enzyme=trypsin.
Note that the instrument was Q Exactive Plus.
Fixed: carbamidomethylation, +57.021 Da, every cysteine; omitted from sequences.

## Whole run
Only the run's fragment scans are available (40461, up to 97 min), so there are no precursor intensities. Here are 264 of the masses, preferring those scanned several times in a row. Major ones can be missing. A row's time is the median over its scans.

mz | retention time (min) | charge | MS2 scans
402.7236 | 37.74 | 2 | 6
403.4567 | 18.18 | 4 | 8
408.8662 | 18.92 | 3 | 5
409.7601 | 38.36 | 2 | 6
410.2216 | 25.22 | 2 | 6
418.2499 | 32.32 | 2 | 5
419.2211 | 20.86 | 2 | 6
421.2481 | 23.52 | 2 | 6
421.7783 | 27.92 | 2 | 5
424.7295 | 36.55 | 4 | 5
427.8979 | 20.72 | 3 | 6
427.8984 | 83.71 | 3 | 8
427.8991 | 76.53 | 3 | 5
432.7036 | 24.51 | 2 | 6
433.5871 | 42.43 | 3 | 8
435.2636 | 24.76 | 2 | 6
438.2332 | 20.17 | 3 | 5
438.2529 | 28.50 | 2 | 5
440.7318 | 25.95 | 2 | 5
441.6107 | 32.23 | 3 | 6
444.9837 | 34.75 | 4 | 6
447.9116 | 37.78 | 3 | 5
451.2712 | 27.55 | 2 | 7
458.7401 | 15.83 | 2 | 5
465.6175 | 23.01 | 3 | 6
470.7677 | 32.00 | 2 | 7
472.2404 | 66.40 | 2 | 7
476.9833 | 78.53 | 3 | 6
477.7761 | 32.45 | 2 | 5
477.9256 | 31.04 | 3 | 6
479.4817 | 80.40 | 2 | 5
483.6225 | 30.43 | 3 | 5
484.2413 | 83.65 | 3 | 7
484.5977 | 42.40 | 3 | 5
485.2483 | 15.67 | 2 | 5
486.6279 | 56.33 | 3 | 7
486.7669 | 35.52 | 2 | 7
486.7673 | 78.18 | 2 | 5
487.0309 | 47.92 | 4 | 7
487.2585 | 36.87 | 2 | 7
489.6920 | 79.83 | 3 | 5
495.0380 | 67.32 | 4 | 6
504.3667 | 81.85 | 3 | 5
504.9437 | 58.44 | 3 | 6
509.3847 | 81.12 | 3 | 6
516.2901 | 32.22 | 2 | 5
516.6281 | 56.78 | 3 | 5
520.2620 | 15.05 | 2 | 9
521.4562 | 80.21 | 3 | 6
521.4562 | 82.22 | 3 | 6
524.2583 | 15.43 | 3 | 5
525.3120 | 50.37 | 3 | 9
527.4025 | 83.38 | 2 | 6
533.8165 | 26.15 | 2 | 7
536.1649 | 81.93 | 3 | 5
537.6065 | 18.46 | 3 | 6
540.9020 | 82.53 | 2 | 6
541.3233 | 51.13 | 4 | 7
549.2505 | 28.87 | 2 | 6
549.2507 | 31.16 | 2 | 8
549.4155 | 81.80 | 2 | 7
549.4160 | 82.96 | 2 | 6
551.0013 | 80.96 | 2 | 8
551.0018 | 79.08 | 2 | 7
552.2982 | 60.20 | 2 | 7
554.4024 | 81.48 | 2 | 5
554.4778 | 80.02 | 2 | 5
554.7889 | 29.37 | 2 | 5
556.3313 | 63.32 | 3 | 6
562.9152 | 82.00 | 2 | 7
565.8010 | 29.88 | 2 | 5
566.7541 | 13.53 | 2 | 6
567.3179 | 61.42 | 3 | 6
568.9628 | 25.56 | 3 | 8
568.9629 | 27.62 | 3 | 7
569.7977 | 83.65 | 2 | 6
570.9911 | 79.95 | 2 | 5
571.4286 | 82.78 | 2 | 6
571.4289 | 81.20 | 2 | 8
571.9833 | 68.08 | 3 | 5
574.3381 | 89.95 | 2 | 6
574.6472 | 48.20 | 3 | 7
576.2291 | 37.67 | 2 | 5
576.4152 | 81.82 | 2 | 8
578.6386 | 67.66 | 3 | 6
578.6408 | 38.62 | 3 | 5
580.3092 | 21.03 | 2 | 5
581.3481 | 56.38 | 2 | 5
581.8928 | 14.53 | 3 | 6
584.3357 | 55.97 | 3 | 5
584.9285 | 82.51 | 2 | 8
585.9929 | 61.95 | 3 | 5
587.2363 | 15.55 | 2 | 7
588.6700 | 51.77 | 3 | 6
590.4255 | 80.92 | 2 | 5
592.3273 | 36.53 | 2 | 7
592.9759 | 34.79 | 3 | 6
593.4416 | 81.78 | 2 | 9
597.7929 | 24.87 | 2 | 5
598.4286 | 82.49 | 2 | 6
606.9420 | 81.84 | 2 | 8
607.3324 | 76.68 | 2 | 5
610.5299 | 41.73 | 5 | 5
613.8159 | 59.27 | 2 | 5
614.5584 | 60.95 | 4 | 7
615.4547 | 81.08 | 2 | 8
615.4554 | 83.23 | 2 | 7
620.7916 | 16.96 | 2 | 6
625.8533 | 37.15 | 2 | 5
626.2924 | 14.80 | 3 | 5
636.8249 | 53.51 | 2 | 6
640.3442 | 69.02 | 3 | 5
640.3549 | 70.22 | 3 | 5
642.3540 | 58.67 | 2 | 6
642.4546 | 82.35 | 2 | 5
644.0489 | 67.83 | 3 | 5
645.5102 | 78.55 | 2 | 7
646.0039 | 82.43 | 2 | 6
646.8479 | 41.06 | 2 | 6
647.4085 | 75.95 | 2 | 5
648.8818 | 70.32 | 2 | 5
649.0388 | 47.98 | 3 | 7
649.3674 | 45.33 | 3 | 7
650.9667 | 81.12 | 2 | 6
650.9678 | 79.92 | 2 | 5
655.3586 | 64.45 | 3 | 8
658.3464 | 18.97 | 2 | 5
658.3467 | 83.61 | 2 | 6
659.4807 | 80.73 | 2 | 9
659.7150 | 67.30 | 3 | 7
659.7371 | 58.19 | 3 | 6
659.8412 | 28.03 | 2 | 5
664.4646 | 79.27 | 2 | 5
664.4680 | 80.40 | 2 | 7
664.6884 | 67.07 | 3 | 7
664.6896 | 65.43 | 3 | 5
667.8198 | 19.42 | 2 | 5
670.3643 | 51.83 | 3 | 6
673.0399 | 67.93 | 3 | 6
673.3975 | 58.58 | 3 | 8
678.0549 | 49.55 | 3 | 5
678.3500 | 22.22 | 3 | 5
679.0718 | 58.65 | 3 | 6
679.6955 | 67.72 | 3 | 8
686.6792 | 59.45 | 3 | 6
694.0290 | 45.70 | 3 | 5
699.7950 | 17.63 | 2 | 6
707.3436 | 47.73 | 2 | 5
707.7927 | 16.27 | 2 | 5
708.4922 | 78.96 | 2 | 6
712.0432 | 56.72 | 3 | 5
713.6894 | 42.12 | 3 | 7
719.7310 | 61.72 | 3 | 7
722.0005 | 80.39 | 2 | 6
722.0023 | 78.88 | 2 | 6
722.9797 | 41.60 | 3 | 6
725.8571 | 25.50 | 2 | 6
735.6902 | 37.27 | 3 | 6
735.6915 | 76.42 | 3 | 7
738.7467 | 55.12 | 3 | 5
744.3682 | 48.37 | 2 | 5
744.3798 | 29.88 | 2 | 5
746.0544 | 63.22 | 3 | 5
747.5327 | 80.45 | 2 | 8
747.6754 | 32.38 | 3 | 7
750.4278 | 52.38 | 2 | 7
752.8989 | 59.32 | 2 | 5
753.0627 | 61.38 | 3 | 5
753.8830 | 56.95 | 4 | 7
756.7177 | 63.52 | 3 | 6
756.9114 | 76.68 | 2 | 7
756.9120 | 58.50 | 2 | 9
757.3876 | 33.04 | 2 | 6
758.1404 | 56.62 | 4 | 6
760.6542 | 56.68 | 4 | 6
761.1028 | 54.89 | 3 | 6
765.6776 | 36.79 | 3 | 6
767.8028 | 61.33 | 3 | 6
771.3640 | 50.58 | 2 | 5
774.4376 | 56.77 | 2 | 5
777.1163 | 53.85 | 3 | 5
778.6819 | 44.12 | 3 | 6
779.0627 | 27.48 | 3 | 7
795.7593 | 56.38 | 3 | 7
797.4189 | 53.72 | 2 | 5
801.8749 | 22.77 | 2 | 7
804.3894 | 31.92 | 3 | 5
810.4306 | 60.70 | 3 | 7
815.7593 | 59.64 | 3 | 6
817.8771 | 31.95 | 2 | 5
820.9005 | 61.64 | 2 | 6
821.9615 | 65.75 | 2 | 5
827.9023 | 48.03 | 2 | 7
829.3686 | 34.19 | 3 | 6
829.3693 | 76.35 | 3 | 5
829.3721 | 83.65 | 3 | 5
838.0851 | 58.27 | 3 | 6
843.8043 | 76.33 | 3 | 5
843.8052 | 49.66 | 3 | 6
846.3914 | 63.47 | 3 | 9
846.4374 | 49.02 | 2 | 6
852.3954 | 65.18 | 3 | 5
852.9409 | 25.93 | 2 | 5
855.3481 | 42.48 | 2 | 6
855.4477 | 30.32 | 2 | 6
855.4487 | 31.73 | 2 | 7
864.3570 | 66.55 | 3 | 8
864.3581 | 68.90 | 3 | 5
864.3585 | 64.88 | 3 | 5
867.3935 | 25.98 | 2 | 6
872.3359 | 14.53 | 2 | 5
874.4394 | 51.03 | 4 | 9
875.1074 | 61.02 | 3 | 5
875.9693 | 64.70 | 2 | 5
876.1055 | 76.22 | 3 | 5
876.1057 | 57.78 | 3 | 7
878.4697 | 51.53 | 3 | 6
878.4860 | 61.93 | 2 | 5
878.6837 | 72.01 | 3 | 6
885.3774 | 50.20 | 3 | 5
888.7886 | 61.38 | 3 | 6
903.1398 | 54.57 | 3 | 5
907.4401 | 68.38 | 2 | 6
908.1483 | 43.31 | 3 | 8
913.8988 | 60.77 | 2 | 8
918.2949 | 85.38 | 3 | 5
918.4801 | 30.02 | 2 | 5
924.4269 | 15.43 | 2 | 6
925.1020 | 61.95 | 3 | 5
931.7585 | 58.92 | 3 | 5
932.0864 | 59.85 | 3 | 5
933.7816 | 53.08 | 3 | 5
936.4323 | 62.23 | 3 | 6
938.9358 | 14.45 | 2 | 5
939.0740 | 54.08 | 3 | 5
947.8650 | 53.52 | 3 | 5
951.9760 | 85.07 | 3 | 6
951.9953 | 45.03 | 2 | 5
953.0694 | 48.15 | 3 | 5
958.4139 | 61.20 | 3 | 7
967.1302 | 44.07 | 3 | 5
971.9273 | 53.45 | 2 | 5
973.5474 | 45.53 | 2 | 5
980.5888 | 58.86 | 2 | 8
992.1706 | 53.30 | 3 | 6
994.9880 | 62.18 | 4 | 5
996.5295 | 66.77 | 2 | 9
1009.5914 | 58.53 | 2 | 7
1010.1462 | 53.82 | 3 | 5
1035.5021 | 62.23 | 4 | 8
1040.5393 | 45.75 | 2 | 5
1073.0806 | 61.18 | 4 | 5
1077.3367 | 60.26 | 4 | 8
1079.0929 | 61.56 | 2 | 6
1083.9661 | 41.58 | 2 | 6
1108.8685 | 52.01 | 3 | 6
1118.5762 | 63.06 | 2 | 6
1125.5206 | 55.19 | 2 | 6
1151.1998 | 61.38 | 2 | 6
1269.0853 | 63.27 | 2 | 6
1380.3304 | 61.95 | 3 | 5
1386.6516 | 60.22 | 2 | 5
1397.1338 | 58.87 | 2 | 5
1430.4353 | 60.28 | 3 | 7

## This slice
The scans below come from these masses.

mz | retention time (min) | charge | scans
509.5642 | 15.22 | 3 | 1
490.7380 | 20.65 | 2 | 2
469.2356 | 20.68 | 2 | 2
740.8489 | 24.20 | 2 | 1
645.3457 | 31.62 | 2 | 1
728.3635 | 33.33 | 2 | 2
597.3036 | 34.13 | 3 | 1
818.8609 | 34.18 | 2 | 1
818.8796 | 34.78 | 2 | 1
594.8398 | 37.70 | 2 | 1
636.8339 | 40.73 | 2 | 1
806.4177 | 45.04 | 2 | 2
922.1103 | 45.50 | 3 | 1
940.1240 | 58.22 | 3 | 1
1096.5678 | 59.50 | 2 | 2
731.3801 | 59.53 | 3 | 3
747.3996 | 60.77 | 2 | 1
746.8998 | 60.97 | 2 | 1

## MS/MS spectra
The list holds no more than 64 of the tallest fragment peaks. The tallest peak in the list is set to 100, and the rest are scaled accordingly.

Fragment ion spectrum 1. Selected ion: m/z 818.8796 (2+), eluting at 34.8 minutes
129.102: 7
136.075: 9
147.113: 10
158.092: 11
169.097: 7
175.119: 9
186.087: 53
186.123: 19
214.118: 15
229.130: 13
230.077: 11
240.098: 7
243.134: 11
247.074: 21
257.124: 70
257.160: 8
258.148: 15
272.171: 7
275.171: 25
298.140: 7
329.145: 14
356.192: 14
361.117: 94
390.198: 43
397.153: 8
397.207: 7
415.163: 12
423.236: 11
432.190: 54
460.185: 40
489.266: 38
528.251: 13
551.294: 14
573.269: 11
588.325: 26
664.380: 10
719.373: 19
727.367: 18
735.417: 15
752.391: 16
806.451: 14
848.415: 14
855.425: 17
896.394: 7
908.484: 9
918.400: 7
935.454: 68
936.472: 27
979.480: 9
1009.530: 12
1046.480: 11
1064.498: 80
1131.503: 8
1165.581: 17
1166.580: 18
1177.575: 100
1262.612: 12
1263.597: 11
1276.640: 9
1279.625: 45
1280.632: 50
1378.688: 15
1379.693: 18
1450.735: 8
Fragment ions: 147.113 -> y1 +K, 275.171 -> y2 +Q, 390.198 -> y3 +D, 489.266 -> y4 +V, 719.373 -> y6 +MV, 848.415 -> y7 +E, 935.454 -> y8 +S, 1064.498 -> y9 +E, 1177.575 -> y10 +L, 1276.640 -> y11 +V, 247.074 -> b2 +MD, 361.117 -> b3 +N, 460.185 -> b4 +V, 573.269 -> b5 +L, 129.102 -> y1-H2O, 257.160 -> y2-H2O, 258.148 -> y2-NH3, 1046.480 -> y9-H2O, 432.190 -> a4, 186.123 -> internal NV-CO, 214.118 -> internal NV, 230.077 -> internal DN, 243.134 -> internal LE, 329.145 -> internal DNV
Shortlist: {"MDNVLESEMVVDQK": "99%"}
Probably mixed in: NAAVNTEEAALQFTR [z=2] - 175.119 -> y1, 186.087 -> b2, 257.124 -> b3, 356.192 -> b4, 423.236 -> y3, 551.294 -> y4, 664.380 -> y5, 735.417 -> y6, 806.451 -> y7, 1165.581 -> y10, 1279.625 -> y11, 1378.688 -> y12

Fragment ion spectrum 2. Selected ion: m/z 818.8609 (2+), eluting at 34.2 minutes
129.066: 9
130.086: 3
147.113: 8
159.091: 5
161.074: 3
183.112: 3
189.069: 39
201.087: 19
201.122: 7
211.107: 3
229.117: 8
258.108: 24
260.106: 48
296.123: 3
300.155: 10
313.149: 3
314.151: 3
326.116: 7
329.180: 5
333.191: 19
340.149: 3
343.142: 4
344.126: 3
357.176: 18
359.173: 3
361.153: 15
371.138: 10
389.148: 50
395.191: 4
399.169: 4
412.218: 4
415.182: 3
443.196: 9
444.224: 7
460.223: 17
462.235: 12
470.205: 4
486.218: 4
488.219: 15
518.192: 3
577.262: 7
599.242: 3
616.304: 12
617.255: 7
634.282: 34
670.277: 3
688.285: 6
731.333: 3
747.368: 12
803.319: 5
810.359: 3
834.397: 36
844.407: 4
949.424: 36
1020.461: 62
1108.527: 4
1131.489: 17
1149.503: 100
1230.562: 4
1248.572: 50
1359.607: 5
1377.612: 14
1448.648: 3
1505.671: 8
Fragment ions: 147.113 -> y1 +K, 333.191 -> y2 +W, 462.235 -> y3 +E, 577.262 -> y4 +D, 634.282 -> y5 +G, 747.368 -> y6 +L, 834.397 -> y7 +S, 949.424 -> y8 +D, 1020.461 -> y9 +A, 1149.503 -> y10 +E, 1248.572 -> y11 +V, 1377.612 -> y12 +E, 1448.648 -> y13 +A, 1505.671 -> y14 +G, 189.069 -> b2 +MG, 260.106 -> b3 +A, 389.148 -> b4 +E, 488.219 -> b5 +V, 617.255 -> b6 +E, 803.319 -> b8 +AD, 130.086 -> y1-NH3, 444.224 -> y3-H2O, 1131.489 -> y10-H2O, 1230.562 -> y11-H2O, 1359.607 -> y12-H2O, 371.138 -> b4-H2O, 470.205 -> b5-H2O, 599.242 -> b6-H2O, 161.074 -> a2, 361.153 -> a4, 460.223 -> a5, 129.066 -> internal GA, 183.112 -> internal SL-H2O, 201.087 -> internal AE, 201.122 -> internal SL, 211.107 -> internal EV-H2O, 229.117 -> internal EV, 258.108 -> internal GAE, 300.155 -> internal AEV, 357.176 -> internal GAEV, 415.182 -> internal VEAD, 159.091 -> immonium W
Shortlist: {"MGAEVEADSLGDEWK": "99%"}

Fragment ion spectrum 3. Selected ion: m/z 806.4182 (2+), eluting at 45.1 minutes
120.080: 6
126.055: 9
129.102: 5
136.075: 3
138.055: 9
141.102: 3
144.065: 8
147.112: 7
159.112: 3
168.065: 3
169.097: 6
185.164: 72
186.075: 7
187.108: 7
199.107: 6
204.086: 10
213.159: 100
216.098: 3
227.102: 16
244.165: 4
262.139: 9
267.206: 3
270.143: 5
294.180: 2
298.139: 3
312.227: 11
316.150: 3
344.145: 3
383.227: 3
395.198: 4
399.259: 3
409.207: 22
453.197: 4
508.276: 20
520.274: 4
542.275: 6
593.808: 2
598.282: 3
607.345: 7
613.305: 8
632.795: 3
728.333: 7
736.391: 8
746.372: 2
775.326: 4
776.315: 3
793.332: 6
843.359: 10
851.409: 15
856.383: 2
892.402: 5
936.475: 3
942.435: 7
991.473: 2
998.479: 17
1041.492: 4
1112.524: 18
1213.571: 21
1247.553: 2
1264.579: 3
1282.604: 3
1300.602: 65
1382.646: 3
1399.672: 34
Fragment ions: no ion series assigned
Shortlist: no confident match

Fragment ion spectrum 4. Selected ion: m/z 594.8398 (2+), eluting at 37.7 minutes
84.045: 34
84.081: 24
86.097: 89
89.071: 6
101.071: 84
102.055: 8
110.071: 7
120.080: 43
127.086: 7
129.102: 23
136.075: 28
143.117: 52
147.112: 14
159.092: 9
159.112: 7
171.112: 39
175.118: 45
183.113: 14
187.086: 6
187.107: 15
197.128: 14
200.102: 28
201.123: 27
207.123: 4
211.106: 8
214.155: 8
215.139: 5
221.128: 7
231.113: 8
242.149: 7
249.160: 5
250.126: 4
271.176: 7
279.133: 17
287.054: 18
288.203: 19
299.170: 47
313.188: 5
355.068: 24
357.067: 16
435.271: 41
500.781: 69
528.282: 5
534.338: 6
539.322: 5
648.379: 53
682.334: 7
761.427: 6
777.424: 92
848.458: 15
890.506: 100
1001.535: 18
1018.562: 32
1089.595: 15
Fragment ions: 175.118 -> y1 +R, 288.203 -> y2 +I, 435.271 -> y3 +F, 534.338 -> y4 +V, 648.379 -> y5 +N, 777.424 -> y6 +E, 890.506 -> y7 +L, 1018.562 -> y8 +Q, 1089.595 -> y9 +A, 171.112 -> b2 +VA, 299.170 -> b3 +Q, 1001.535 -> y8-NH3, 500.781 -> y8-H2O++, 143.117 -> a2, 271.176 -> a3, 200.102 -> internal AQ, 214.155 -> internal QL-CO, 242.149 -> internal QL, 313.188 -> internal AQL, 84.045 -> immonium E-H2O, 86.097 -> immonium L/I, 101.071 -> immonium Q, 102.055 -> immonium E, 120.080 -> immonium F
Shortlist: {"VAQLENVFIR": "99%"}

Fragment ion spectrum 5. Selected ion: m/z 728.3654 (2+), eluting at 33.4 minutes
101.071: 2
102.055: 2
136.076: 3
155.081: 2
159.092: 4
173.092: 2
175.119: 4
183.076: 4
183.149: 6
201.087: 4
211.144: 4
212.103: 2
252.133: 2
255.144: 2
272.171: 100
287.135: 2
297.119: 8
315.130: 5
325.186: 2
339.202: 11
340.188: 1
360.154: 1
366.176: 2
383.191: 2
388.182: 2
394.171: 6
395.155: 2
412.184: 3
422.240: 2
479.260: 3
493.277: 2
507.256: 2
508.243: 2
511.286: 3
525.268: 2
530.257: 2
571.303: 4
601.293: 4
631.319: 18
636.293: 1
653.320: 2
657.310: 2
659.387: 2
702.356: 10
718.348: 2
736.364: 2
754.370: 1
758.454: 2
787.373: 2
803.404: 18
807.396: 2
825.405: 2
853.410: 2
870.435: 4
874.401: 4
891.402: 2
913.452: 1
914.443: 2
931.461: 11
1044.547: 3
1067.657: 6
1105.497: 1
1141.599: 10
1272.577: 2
Fragment ions: 175.119 -> y1 +R, 272.171 -> y2 +P, 631.319 -> y5 +PFD, 702.356 -> y6 +A, 803.404 -> y7 +T, 653.320 -> b6, 754.370 -> b7 +T, 825.405 -> b8 +A, 255.144 -> y2-NH3, 507.256 -> y9-H2O++, 636.293 -> b6-NH3, 736.364 -> b7-H2O, 807.396 -> b8-H2O, 155.081 -> internal TA-H2O, 173.092 -> internal TA, 360.154 -> internal PFD, 101.071 -> immonium Q
Shortlist: {"[-17.0265]-QKQGLDTAPFDPR": "75%"}

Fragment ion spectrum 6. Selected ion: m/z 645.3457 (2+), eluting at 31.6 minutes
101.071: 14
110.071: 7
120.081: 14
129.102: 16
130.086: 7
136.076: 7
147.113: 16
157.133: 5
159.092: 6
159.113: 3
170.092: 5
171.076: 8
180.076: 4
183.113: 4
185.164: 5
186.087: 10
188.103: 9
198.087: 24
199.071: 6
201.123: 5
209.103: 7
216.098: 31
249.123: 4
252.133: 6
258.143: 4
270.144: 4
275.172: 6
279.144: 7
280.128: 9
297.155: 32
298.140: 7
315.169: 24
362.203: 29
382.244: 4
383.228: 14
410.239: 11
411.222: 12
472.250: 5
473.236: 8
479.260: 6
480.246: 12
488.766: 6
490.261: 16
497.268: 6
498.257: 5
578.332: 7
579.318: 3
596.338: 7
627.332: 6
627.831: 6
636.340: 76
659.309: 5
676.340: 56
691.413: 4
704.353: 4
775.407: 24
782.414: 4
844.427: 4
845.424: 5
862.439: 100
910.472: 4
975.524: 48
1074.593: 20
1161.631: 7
Fragment ions: 147.113 -> y1 +K, 275.172 -> y2 +Q, 362.203 -> y3 +S, 490.261 -> y4 +Q, 676.340 -> y5 +W, 775.407 -> y6 +V, 862.439 -> y7 +S, 975.524 -> y8 +L, 1074.593 -> y9 +V, 1161.631 -> y10 +S, 216.098 -> b2 +QS, 315.169 -> b3 +V, 129.102 -> y1-H2O, 130.086 -> y1-NH3, 258.143 -> y2-NH3, 472.250 -> y4-H2O, 473.236 -> y4-NH3, 659.309 -> y5-NH3, 844.427 -> y7-H2O, 479.260 -> y8-H2O++, 198.087 -> b2-H2O, 199.071 -> b2-NH3, 297.155 -> b3-H2O, 298.140 -> b3-NH3, 410.239 -> b4-H2O, 411.222 -> b4-NH3, 497.268 -> b5-H2O, 498.257 -> b5-NH3, 596.338 -> b6-H2O, 782.414 -> b7-H2O, 910.472 -> b8-H2O, 101.071 -> a1, 188.103 -> a2, 636.340 -> prec-H2O++, 183.113 -> internal LS-H2O, 201.123 -> internal LS, 159.092 -> immonium W
Shortlist: {"QSVLSVWQSQK": "99%"}

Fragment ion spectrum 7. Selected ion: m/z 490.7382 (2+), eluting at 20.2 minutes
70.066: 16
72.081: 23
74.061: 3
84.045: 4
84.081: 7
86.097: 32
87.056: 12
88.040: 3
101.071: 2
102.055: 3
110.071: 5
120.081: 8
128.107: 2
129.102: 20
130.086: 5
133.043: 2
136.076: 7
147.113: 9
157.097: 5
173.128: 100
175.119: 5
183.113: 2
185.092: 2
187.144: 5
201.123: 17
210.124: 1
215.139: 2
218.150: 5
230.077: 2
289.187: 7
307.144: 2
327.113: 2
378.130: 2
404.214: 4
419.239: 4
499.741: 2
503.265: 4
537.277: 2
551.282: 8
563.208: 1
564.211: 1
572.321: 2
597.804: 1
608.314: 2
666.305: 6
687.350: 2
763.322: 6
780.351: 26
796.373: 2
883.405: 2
Fragment ions: 147.113 -> y1 +K, 218.150 -> y2 +A, 289.187 -> y3 +A, 404.214 -> y4 +D, 551.282 -> y5 +F, 666.305 -> y6 +D, 780.351 -> y7 +N, 201.123 -> b2 +SL, 763.322 -> b7, 129.102 -> y1-H2O, 130.086 -> y1-NH3, 183.113 -> b2-H2O, 173.128 -> a2, 230.077 -> internal ND, 378.130 -> internal DFD, 84.081 -> immonium K-NH3, 86.097 -> immonium L/I, 87.056 -> immonium N, 88.040 -> immonium D, 120.081 -> immonium F
Shortlist: {"SLNDFDAAK": "99%"}

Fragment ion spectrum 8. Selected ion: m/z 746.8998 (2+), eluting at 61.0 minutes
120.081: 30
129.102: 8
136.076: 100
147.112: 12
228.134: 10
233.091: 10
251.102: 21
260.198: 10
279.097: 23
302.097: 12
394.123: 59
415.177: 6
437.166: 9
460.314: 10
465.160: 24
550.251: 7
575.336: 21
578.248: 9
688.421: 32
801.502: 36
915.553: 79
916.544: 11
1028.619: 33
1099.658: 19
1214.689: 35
Fragment ions: 147.112 -> y1 +K, 260.198 -> y2 +I, 460.314 -> y4 +SI, 575.336 -> y5 +D, 915.553 -> y8 +QLV, 1028.619 -> y9 +L, 1099.658 -> y10 +A, 1214.689 -> y11 +D, 279.097 -> b2 +YD, 394.123 -> b3 +D, 465.160 -> b4 +A, 578.248 -> b5 +L, 129.102 -> y1-H2O, 251.102 -> a2, 437.166 -> a4, 550.251 -> a5, 302.097 -> internal DDA, 136.076 -> immonium Y
Shortlist: {"YDDALQLVDSIIK": "98%"}

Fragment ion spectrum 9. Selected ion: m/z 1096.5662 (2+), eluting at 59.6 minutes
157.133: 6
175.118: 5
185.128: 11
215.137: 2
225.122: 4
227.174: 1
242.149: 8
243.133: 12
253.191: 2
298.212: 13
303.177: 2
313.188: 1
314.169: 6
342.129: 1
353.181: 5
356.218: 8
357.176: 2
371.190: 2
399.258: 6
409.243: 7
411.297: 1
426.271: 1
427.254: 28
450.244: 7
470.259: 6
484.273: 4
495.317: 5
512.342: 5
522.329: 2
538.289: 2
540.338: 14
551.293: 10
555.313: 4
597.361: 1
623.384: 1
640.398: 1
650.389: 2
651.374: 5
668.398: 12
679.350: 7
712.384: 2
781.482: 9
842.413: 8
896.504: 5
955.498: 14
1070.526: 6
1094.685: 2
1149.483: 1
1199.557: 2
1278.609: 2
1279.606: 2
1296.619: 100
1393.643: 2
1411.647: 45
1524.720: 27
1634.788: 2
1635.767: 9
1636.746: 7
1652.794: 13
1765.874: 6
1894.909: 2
Fragment ions: 175.118 -> y1 +R, 303.177 -> y2 +Q, 450.244 -> y3 +F, 551.293 -> y4 +T, 679.350 -> y5 +Q, 842.413 -> y6 +Y, 955.498 -> y7 +L, 1070.526 -> y8 +D, 1199.557 -> y9 +E, 1296.619 -> y10 +P, 1411.647 -> y11 +D, 1524.720 -> y12 +L, 1652.794 -> y13 +Q, 1765.874 -> y14 +L, 1894.909 -> y15 +E, 185.128 -> b2 +AL, 298.212 -> b3 +L, 427.254 -> b4 +E, 540.338 -> b5 +L, 668.398 -> b6 +Q, 781.482 -> b7 +L, 896.504 -> b8 +D, 1278.609 -> y10-H2O, 1393.643 -> y11-H2O, 1634.788 -> y13-H2O, 1635.767 -> y13-NH3, 409.243 -> b4-H2O, 522.329 -> b5-H2O, 650.389 -> b6-H2O, 651.374 -> b6-NH3, 157.133 -> a2, 399.258 -> a4, 512.342 -> a5, 640.398 -> a6, 215.137 -> internal LE-CO, 225.122 -> internal LE-H2O, 227.174 -> internal LL, 242.149 -> internal LQ, 243.133 -> internal LE, 342.129 -> internal DPE, 353.181 -> internal ELQ-H2O, 356.218 -> internal LLE, 357.176 -> internal QLD, 371.190 -> internal ELQ, 470.259 -> internal LQLD, 484.273 -> internal LELQ, 1279.606 -> y10-H2O isotope
Shortlist: {"ALLELQLDPEDLYQTFQR": "99%"}

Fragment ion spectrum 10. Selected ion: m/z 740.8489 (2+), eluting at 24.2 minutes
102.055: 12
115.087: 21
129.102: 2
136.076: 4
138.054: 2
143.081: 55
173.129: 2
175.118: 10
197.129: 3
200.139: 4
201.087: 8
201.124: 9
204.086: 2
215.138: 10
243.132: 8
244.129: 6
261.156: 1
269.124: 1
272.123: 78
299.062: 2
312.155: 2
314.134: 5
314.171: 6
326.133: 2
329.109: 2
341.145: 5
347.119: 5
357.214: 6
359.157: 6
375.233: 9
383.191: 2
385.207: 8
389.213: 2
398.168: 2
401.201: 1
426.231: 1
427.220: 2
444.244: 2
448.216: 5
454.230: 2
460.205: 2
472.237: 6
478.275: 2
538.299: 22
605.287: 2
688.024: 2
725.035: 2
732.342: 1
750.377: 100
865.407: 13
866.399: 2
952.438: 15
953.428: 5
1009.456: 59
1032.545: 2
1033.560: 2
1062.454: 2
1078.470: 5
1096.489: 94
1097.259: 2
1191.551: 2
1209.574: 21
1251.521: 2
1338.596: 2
Fragment ions: 175.118 -> y1 +R, 375.233 -> y3 +SI, 538.299 -> y4 +Y, 750.377 -> y6 +PD, 865.407 -> y7 +D, 952.438 -> y8 +S, 1009.456 -> y9 +G, 1096.489 -> y10 +S, 1209.574 -> y11 +L, 605.287 -> y11++, 143.081 -> b2 +AA, 272.123 -> b3 +Q[+0.9840], 385.207 -> b4 +L, 472.237 -> b5 +S, 1078.470 -> y10-H2O, 1191.551 -> y11-H2O, 454.230 -> b5-H2O, 115.087 -> a2, 244.129 -> a3, 357.214 -> a4, 444.244 -> a5, 732.342 -> prec-NH3++, 173.129 -> internal LS-CO, 201.087 -> internal AQ[+0.9840], 201.124 -> internal LS, 215.138 -> internal Q[+0.9840]L-CO, 243.132 -> internal Q[+0.9840]L, 314.171 -> internal AQ[+0.9840]L, 347.119 -> internal SGSD, 401.201 -> internal AQ[+0.9840]LS, 136.076 -> immonium Y
Shortlist: {"AAQ[+0.9840]LSGSDPDYSIR": "99%"}

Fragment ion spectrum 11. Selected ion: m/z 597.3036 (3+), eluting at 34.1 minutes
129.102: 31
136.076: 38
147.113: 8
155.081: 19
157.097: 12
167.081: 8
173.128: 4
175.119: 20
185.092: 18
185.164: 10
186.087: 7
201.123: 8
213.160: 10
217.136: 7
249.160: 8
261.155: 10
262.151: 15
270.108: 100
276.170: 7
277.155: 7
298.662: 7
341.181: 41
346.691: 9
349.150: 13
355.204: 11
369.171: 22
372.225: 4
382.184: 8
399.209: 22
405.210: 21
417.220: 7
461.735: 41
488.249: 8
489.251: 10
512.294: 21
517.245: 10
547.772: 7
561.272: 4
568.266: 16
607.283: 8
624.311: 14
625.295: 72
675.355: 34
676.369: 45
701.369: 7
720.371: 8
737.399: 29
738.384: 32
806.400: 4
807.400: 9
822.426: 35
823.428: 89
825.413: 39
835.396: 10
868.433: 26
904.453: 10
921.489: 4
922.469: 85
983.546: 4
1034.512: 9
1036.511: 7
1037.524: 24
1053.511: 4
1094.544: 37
Fragment ions: 147.113 -> y1 +K, 261.155 -> y2 +N, 405.210 -> y4 +GS, 568.266 -> y5 +Y, 625.295 -> y6 +G, 738.384 -> y7 +I, 825.413 -> y8 +S, 922.469 -> y9 +P, 461.735 -> y9++, 1053.511 -> y10 +M, 276.170 -> b2 +FK, 624.311 -> b5 +GQY, 737.399 -> b6 +L, 868.433 -> b7 +M, 129.102 -> y1-H2O, 807.400 -> y8-H2O, 904.453 -> y9-H2O, 607.283 -> b5-NH3, 720.371 -> b6-NH3, 1034.512 -> b9-H2O, 349.150 -> internal GQY, 136.076 -> immonium Y
Shortlist: {"FKGQYLMPSIGYGSNK": "99%"}

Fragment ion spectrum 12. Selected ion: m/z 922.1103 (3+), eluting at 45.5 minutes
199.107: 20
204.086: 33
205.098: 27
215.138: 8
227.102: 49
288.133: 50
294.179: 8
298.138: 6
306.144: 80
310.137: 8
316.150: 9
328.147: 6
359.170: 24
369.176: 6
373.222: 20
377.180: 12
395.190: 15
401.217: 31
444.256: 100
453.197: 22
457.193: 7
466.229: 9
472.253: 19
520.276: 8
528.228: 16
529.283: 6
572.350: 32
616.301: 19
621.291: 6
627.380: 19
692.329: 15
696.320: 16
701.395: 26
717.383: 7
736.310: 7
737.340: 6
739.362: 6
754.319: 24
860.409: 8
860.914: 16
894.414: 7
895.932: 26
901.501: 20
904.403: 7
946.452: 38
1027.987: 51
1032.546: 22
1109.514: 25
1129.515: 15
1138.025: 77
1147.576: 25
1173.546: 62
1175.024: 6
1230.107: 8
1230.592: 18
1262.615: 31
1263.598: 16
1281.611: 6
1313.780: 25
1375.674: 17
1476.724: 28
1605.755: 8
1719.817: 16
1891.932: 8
Fragment ions: no ion series assigned
Shortlist: not identified

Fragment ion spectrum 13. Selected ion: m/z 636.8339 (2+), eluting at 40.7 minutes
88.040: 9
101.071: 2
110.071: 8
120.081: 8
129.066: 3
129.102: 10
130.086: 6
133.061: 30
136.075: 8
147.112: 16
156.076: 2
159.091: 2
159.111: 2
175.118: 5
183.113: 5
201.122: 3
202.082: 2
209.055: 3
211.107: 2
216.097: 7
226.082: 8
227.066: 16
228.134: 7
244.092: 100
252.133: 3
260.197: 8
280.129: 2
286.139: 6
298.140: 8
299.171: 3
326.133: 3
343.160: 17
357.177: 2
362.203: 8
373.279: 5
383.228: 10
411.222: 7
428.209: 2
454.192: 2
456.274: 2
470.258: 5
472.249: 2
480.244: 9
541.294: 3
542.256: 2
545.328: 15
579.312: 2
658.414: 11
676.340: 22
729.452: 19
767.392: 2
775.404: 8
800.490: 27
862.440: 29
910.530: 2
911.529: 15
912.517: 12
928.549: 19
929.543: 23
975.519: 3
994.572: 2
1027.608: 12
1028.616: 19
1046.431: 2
Relative to scan 6, this peptide measures about 17.02 Da lighter. The peaks in common include that scan's y1, y3, y5, y6, y7 and y8. Shifted by that mass: scan 6's b3 to 298.140.
Fragment ions: 147.112 -> y1 +K, 362.203 -> y3 +SQ, 676.340 -> y5 +WQ, 775.404 -> y6 +V, 862.440 -> y7 +S, 975.519 -> y8 +L, 298.140 -> b3 +[-17.0265]-QSV, 411.222 -> b4 +L, 129.102 -> y1-H2O, 130.086 -> y1-NH3, 472.249 -> y4-H2O, 280.129 -> b3-H2O, 480.244 -> b5-H2O, 579.312 -> b6-H2O, 383.228 -> a4, 101.071 -> immonium Q, 159.091 -> immonium W
Shortlist: {"[-17.0265]-QSVLSVWQSQK": "99%"}

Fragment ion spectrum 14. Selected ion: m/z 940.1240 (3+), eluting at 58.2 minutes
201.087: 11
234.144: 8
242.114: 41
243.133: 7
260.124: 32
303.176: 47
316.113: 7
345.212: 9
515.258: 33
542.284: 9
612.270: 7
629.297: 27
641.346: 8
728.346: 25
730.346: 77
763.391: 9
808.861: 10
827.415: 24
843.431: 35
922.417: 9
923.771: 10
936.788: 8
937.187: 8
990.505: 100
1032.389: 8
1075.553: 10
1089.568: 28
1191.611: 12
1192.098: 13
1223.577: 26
Fragment ions: 303.176 -> y2 +QR, 515.258 -> y4 +PD, 629.297 -> y5 +N, 730.346 -> y6 +T, 843.431 -> y7 +I, 990.505 -> y8 +F, 1089.568 -> y9 +V, 1223.577 -> y20++, 260.124 -> b3 +STA, 808.861 -> b14++, 612.270 -> y5-NH3, 242.114 -> b3-H2O, 1192.098 -> b21-H2O++, 243.133 -> internal EL
Shortlist: {"STAISM[+15.9949]FFELDDKDLVFITNPDQR": "90%"}

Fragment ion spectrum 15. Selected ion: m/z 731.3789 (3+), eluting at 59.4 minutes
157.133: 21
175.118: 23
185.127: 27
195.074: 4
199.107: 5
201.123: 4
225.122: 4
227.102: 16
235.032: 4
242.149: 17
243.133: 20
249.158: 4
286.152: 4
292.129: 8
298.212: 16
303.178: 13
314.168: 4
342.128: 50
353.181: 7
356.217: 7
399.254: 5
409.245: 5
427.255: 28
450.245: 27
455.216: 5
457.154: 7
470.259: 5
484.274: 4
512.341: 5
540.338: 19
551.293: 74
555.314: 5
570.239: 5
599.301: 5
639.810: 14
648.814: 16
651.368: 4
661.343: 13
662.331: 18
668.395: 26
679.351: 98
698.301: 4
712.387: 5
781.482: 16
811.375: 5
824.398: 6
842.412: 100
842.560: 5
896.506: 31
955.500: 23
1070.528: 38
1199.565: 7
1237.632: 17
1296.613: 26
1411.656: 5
The same neutral mass as scan 9, at another charge and at about the same time. Shared peaks include scan 9's y4, y5, y6, y7, y8, y9, y10 and y11.
Fragment ions: 175.118 -> y1 +R, 303.178 -> y2 +Q, 450.245 -> y3 +F, 551.293 -> y4 +T, 679.351 -> y5 +Q, 842.412 -> y6 +Y, 955.500 -> y7 +L, 1070.528 -> y8 +D, 1199.565 -> y9 +E, 1296.613 -> y10 +P, 648.814 -> y10++, 1411.656 -> y11 +D, 185.127 -> b2 +AL, 298.212 -> b3 +L, 427.255 -> b4 +E, 540.338 -> b5 +L, 668.395 -> b6 +Q, 781.482 -> b7 +L, 896.506 -> b8 +D, 1237.632 -> b11 +PED, 286.152 -> y2-NH3, 661.343 -> y5-H2O, 662.331 -> y5-NH3, 824.398 -> y6-H2O, 639.810 -> y10-H2O++, 409.245 -> b4-H2O, 651.368 -> b6-NH3, 157.133 -> a2, 512.341 -> a5, 199.107 -> internal PE-CO, 225.122 -> internal LE-H2O, 227.102 -> internal PE, 242.149 -> internal LQ, 243.133 -> internal LE, 292.129 -> internal YQ, 342.128 -> internal DPE, 356.217 -> internal LLE, 455.216 -> internal LDPE, 457.154 -> internal DPED, 470.259 -> internal LQLD, 484.274 -> internal LELQ
Shortlist: {"ALLELQLDPEDLYQTFQR": "99%"}

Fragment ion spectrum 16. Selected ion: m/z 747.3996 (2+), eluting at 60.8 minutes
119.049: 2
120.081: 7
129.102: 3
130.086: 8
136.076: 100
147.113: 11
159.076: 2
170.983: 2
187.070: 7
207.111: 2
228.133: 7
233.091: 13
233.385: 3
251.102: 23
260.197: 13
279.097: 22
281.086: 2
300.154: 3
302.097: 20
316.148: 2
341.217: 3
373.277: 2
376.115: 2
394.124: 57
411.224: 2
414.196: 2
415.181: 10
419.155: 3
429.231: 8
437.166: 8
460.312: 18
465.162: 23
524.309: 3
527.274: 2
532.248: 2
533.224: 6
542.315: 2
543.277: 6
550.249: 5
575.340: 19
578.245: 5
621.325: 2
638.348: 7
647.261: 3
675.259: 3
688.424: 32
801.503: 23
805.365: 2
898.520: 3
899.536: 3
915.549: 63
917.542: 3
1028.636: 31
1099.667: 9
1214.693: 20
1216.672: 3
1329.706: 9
Fragment ions: 147.113 -> y1 +K, 260.197 -> y2 +I, 373.277 -> y3 +I, 460.312 -> y4 +S, 575.340 -> y5 +D, 915.549 -> y8 +QLV, 1028.636 -> y9 +L, 1099.667 -> y10 +A, 1214.693 -> y11 +D, 279.097 -> b2 +YD, 394.124 -> b3 +D, 465.162 -> b4 +A, 578.245 -> b5 +L, 129.102 -> y1-H2O, 130.086 -> y1-NH3, 898.520 -> y8-NH3, 376.115 -> b3-H2O, 251.102 -> a2, 437.166 -> a4, 550.249 -> a5, 159.076 -> internal DA-CO, 187.070 -> internal DA, 300.154 -> internal DAL, 302.097 -> internal DDA, 316.148 -> internal DSI, 341.217 -> internal QLV, 415.181 -> internal DDAL, 429.231 -> internal DSII, 136.076 -> immonium Y
Shortlist: {"YDDALQLVDSIIK picked at isotope +1": "90%", "YDDALQVLDSIIK picked at isotope +1": "10%"}

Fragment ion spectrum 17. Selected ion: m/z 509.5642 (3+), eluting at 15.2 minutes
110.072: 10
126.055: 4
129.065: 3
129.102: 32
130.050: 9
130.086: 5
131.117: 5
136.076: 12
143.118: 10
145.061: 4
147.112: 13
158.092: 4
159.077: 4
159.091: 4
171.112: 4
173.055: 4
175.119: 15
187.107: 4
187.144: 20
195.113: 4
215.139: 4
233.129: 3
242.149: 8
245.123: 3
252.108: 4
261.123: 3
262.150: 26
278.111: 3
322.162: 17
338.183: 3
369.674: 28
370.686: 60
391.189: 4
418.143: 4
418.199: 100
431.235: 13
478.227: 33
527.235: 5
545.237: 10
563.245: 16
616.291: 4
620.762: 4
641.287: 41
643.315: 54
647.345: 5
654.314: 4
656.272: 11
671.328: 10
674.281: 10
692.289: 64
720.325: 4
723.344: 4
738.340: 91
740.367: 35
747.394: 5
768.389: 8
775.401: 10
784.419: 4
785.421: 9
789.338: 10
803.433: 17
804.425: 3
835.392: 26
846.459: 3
Fragment ions: 175.119 -> y1 +R, 262.150 -> y2 +S, 391.189 -> y3 +E, 478.227 -> y4 +S, 641.287 -> y5 +Y, 738.340 -> y6 +P, 369.674 -> y6++, 835.392 -> y7 +P, 418.199 -> y7++, 563.245 -> b5, 692.289 -> b6 +E, 789.338 -> b7 +P, 158.092 -> y1-NH3, 245.123 -> y2-NH3, 720.325 -> y6-H2O, 545.237 -> b5-H2O, 674.281 -> b6-H2O, 195.113 -> internal PP, 233.129 -> internal PY-CO, 261.123 -> internal PY, 136.076 -> immonium Y
Shortlist: {"KMDSTEPPYSESR": "99%"}

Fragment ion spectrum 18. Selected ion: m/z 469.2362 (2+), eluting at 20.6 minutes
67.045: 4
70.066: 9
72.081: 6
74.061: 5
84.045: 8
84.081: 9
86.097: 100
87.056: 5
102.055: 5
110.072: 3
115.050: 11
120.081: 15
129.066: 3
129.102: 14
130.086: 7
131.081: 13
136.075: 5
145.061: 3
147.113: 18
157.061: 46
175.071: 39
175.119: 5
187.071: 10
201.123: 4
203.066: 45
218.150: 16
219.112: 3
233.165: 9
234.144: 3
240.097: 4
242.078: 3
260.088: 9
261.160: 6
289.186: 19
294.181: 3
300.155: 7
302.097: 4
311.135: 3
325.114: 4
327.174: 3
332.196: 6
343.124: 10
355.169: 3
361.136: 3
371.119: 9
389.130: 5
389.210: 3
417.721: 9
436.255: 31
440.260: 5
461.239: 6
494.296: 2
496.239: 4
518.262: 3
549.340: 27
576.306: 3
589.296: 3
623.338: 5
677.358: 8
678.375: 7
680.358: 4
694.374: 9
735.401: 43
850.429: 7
Fragment ions: 147.113 -> y1 +K, 218.150 -> y2 +A, 289.186 -> y3 +A, 436.255 -> y4 +F, 549.340 -> y5 +I, 678.375 -> y6 +E, 735.401 -> y7 +G, 850.429 -> y8 +D, 203.066 -> b2 +SD, 260.088 -> b3 +G, 389.130 -> b4 +E, 129.102 -> y1-H2O, 130.086 -> y1-NH3, 201.123 -> y2-NH3, 242.078 -> b3-H2O, 371.119 -> b4-H2O, 175.071 -> a2, 361.136 -> a4, 187.071 -> internal GE, 219.112 -> internal FA, 233.165 -> internal IF-CO, 261.160 -> internal IF, 300.155 -> internal GEI, 302.097 -> internal DGE, 332.196 -> internal IFA, 461.239 -> internal EIFA, 84.045 -> immonium E-H2O, 84.081 -> immonium K-NH3, 86.097 -> immonium L/I, 102.055 -> immonium E, 120.081 -> immonium F
Shortlist: {"SDGEIFAAK": "99%"}

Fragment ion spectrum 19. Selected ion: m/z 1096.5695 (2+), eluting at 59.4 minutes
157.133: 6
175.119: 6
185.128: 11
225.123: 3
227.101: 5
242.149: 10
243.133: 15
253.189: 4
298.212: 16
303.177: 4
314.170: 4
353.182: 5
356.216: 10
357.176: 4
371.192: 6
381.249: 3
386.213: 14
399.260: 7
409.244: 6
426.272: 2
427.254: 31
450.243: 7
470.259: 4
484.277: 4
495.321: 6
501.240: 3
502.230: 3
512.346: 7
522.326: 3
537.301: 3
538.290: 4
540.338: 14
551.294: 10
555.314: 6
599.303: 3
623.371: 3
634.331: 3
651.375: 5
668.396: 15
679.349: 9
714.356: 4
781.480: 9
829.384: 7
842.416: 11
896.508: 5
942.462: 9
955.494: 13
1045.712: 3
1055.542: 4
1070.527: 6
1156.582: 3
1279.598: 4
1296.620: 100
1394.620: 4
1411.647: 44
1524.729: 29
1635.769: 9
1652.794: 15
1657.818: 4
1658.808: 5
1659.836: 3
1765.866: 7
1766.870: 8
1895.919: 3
Same precursor as scan 9 and at about the same time. Shared peaks include scan 9's y6, y7, y8, y10, y11, y12, y13 and y14.
Fragment ions: 175.119 -> y1 +R, 303.177 -> y2 +Q, 450.243 -> y3 +F, 551.294 -> y4 +T, 679.349 -> y5 +Q, 842.416 -> y6 +Y, 955.494 -> y7 +L, 1070.527 -> y8 +D, 1296.620 -> y10 +PE, 1411.647 -> y11 +D, 1524.729 -> y12 +L, 1652.794 -> y13 +Q, 1765.866 -> y14 +L, 185.128 -> b2 +AL, 298.212 -> b3 +L, 427.254 -> b4 +E, 540.338 -> b5 +L, 668.396 -> b6 +Q, 781.480 -> b7 +L, 896.508 -> b8 +D, 1279.598 -> y10-NH3, 1394.620 -> y11-NH3, 1635.769 -> y13-NH3, 409.244 -> b4-H2O, 522.326 -> b5-H2O, 651.375 -> b6-NH3, 157.133 -> a2, 399.260 -> a4, 512.346 -> a5, 225.123 -> internal LE-H2O, 227.101 -> internal PE, 242.149 -> internal LQ, 243.133 -> internal LE, 353.182 -> internal ELQ-H2O, 356.216 -> internal LLE, 357.176 -> internal QLD, 371.192 -> internal ELQ, 470.259 -> internal LQLD, 484.277 -> internal LELQ, 1766.870 -> y14 isotope
Shortlist: {"ALLELQLDPEDLYQTFQR": "99%"}

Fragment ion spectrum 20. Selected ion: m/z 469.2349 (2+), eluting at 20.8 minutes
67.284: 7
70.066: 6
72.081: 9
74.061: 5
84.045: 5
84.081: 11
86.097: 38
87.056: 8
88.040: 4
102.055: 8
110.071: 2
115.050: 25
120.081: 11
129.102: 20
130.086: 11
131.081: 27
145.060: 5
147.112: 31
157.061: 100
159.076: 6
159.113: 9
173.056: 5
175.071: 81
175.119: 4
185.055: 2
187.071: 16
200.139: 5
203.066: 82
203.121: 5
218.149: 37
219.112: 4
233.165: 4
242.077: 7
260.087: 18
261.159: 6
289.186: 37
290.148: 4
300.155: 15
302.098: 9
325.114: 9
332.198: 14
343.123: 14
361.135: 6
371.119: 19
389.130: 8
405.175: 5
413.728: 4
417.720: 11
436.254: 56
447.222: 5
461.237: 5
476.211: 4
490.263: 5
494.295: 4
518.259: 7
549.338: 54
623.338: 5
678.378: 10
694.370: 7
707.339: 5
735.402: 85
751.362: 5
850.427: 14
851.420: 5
The same precursor as scan 18 and at about the same time. The peaks in common include scan 18's y1, y2, y3, y4, y5, y6, y7 and y8.
Fragment ions: 147.112 -> y1 +K, 218.149 -> y2 +A, 289.186 -> y3 +A, 436.254 -> y4 +F, 549.338 -> y5 +I, 678.378 -> y6 +E, 735.402 -> y7 +G, 850.427 -> y8 +D, 203.066 -> b2 +SD, 260.087 -> b3 +G, 389.130 -> b4 +E, 129.102 -> y1-H2O, 130.086 -> y1-NH3, 200.139 -> y2-H2O, 185.055 -> b2-H2O, 242.077 -> b3-H2O, 371.119 -> b4-H2O, 175.071 -> a2, 361.135 -> a4, 145.060 -> internal DG-CO, 159.076 -> internal GE-CO, 173.056 -> internal DG, 187.071 -> internal GE, 219.112 -> internal FA, 233.165 -> internal IF-CO, 261.159 -> internal IF, 290.148 -> internal FAA, 300.155 -> internal GEI, 302.098 -> internal DGE, 332.198 -> internal IFA, 447.222 -> internal GEIF, 461.237 -> internal EIFA, 84.045 -> immonium E-H2O, 84.081 -> immonium K-NH3, 86.097 -> immonium L/I, 88.040 -> immonium D, 102.055 -> immonium E, 120.081 -> immonium F
Shortlist: {"SDGEIFAAK": "99%"}

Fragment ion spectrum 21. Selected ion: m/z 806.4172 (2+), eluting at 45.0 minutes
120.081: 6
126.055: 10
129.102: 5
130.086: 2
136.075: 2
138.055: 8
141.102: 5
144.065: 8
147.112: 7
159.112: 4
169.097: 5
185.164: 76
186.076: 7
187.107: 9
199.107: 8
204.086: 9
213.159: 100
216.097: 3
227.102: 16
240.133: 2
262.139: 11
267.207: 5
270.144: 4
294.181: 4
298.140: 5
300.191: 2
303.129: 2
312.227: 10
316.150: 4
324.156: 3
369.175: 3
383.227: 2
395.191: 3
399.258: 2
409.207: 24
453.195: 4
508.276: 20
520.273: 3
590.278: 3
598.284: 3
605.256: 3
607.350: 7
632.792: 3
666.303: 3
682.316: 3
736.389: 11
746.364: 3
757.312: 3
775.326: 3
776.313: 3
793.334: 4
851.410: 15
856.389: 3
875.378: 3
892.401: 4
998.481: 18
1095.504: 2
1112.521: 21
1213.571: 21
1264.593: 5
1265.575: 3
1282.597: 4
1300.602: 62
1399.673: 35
Fragment ions: no ion series assigned
Shortlist: unknown

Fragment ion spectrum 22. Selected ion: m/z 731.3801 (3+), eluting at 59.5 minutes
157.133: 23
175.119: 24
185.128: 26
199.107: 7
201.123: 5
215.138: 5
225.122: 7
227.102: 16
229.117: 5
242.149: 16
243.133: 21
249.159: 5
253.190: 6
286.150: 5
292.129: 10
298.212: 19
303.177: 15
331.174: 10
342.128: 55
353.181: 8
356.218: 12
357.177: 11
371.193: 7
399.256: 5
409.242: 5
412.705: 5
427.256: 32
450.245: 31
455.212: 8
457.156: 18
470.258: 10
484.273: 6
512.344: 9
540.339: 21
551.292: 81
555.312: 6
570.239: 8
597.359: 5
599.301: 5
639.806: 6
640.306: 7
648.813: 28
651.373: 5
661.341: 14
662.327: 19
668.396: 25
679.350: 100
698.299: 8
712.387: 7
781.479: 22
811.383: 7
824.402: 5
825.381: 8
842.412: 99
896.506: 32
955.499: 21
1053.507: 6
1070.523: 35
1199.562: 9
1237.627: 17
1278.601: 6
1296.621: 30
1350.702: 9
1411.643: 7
Same neutral mass as scan 9, in a different charge state and at about the same time. Shared peaks include that scan's y4, y5, y6, y7, y8, y9, y10 and y11.
Fragment ions: 175.119 -> y1 +R, 303.177 -> y2 +Q, 450.245 -> y3 +F, 551.292 -> y4 +T, 679.350 -> y5 +Q, 842.412 -> y6 +Y, 955.499 -> y7 +L, 1070.523 -> y8 +D, 1199.562 -> y9 +E, 1296.621 -> y10 +P, 648.813 -> y10++, 1411.643 -> y11 +D, 185.128 -> b2 +AL, 298.212 -> b3 +L, 427.256 -> b4 +E, 540.339 -> b5 +L, 668.396 -> b6 +Q, 781.479 -> b7 +L, 896.506 -> b8 +D, 1237.627 -> b11 +PED, 1350.702 -> b12 +L, 286.150 -> y2-NH3, 661.341 -> y5-H2O, 662.327 -> y5-NH3, 331.174 -> y5-H2O++, 824.402 -> y6-H2O, 825.381 -> y6-NH3, 412.705 -> y6-H2O++, 1278.601 -> y10-H2O, 639.806 -> y10-H2O++, 409.242 -> b4-H2O, 651.373 -> b6-NH3, 157.133 -> a2, 399.256 -> a4, 512.344 -> a5, 199.107 -> internal PE-CO, 201.123 -> internal LD-CO, 215.138 -> internal LE-CO, 225.122 -> internal LE-H2O, 227.102 -> internal PE, 229.117 -> internal LD, 242.149 -> internal LQ, 243.133 -> internal LE, 292.129 -> internal YQ, 342.128 -> internal DPE, 353.181 -> internal ELQ-H2O, 356.218 -> internal LLE, 357.177 -> internal QLD, 371.193 -> internal ELQ, 455.212 -> internal LDPE, 457.156 -> internal DPED, 470.258 -> internal LQLD, 484.273 -> internal LELQ, 640.306 -> y10-H2O++ isotope
Shortlist: {"ALLELQLDPEDLYQTFQR": "99%"}

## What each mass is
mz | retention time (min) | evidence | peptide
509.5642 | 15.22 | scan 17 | KMDSTEPPYSESR
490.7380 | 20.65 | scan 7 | SLNDFDAAK
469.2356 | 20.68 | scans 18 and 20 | SDGEIFAAK
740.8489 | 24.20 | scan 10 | AAQ[+0.9840]LSGSDPDYSIR
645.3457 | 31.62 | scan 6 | QSVLSVWQSQK
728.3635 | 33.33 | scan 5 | [-17.0265]-QKQGLDTAPFDPR (uncertain)
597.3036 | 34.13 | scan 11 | FKGQYLMPSIGYGSNK
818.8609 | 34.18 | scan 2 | MGAEVEADSLGDEWK
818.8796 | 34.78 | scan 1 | MDNVLESEMVVDQK
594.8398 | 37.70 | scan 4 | VAQLENVFIR
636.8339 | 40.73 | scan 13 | [-17.0265]-QSVLSVWQSQK
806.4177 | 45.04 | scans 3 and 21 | unknown
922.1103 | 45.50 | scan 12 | unknown
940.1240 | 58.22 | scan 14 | STAISM[+15.9949]FFELDDKDLVFITNPDQR
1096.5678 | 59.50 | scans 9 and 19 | ALLELQLDPEDLYQTFQR
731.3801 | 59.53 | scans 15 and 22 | ALLELQLDPEDLYQTFQR
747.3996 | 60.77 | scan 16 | YDDALQLVDSIIK picked at isotope +1
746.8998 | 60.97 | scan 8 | YDDALQLVDSIIK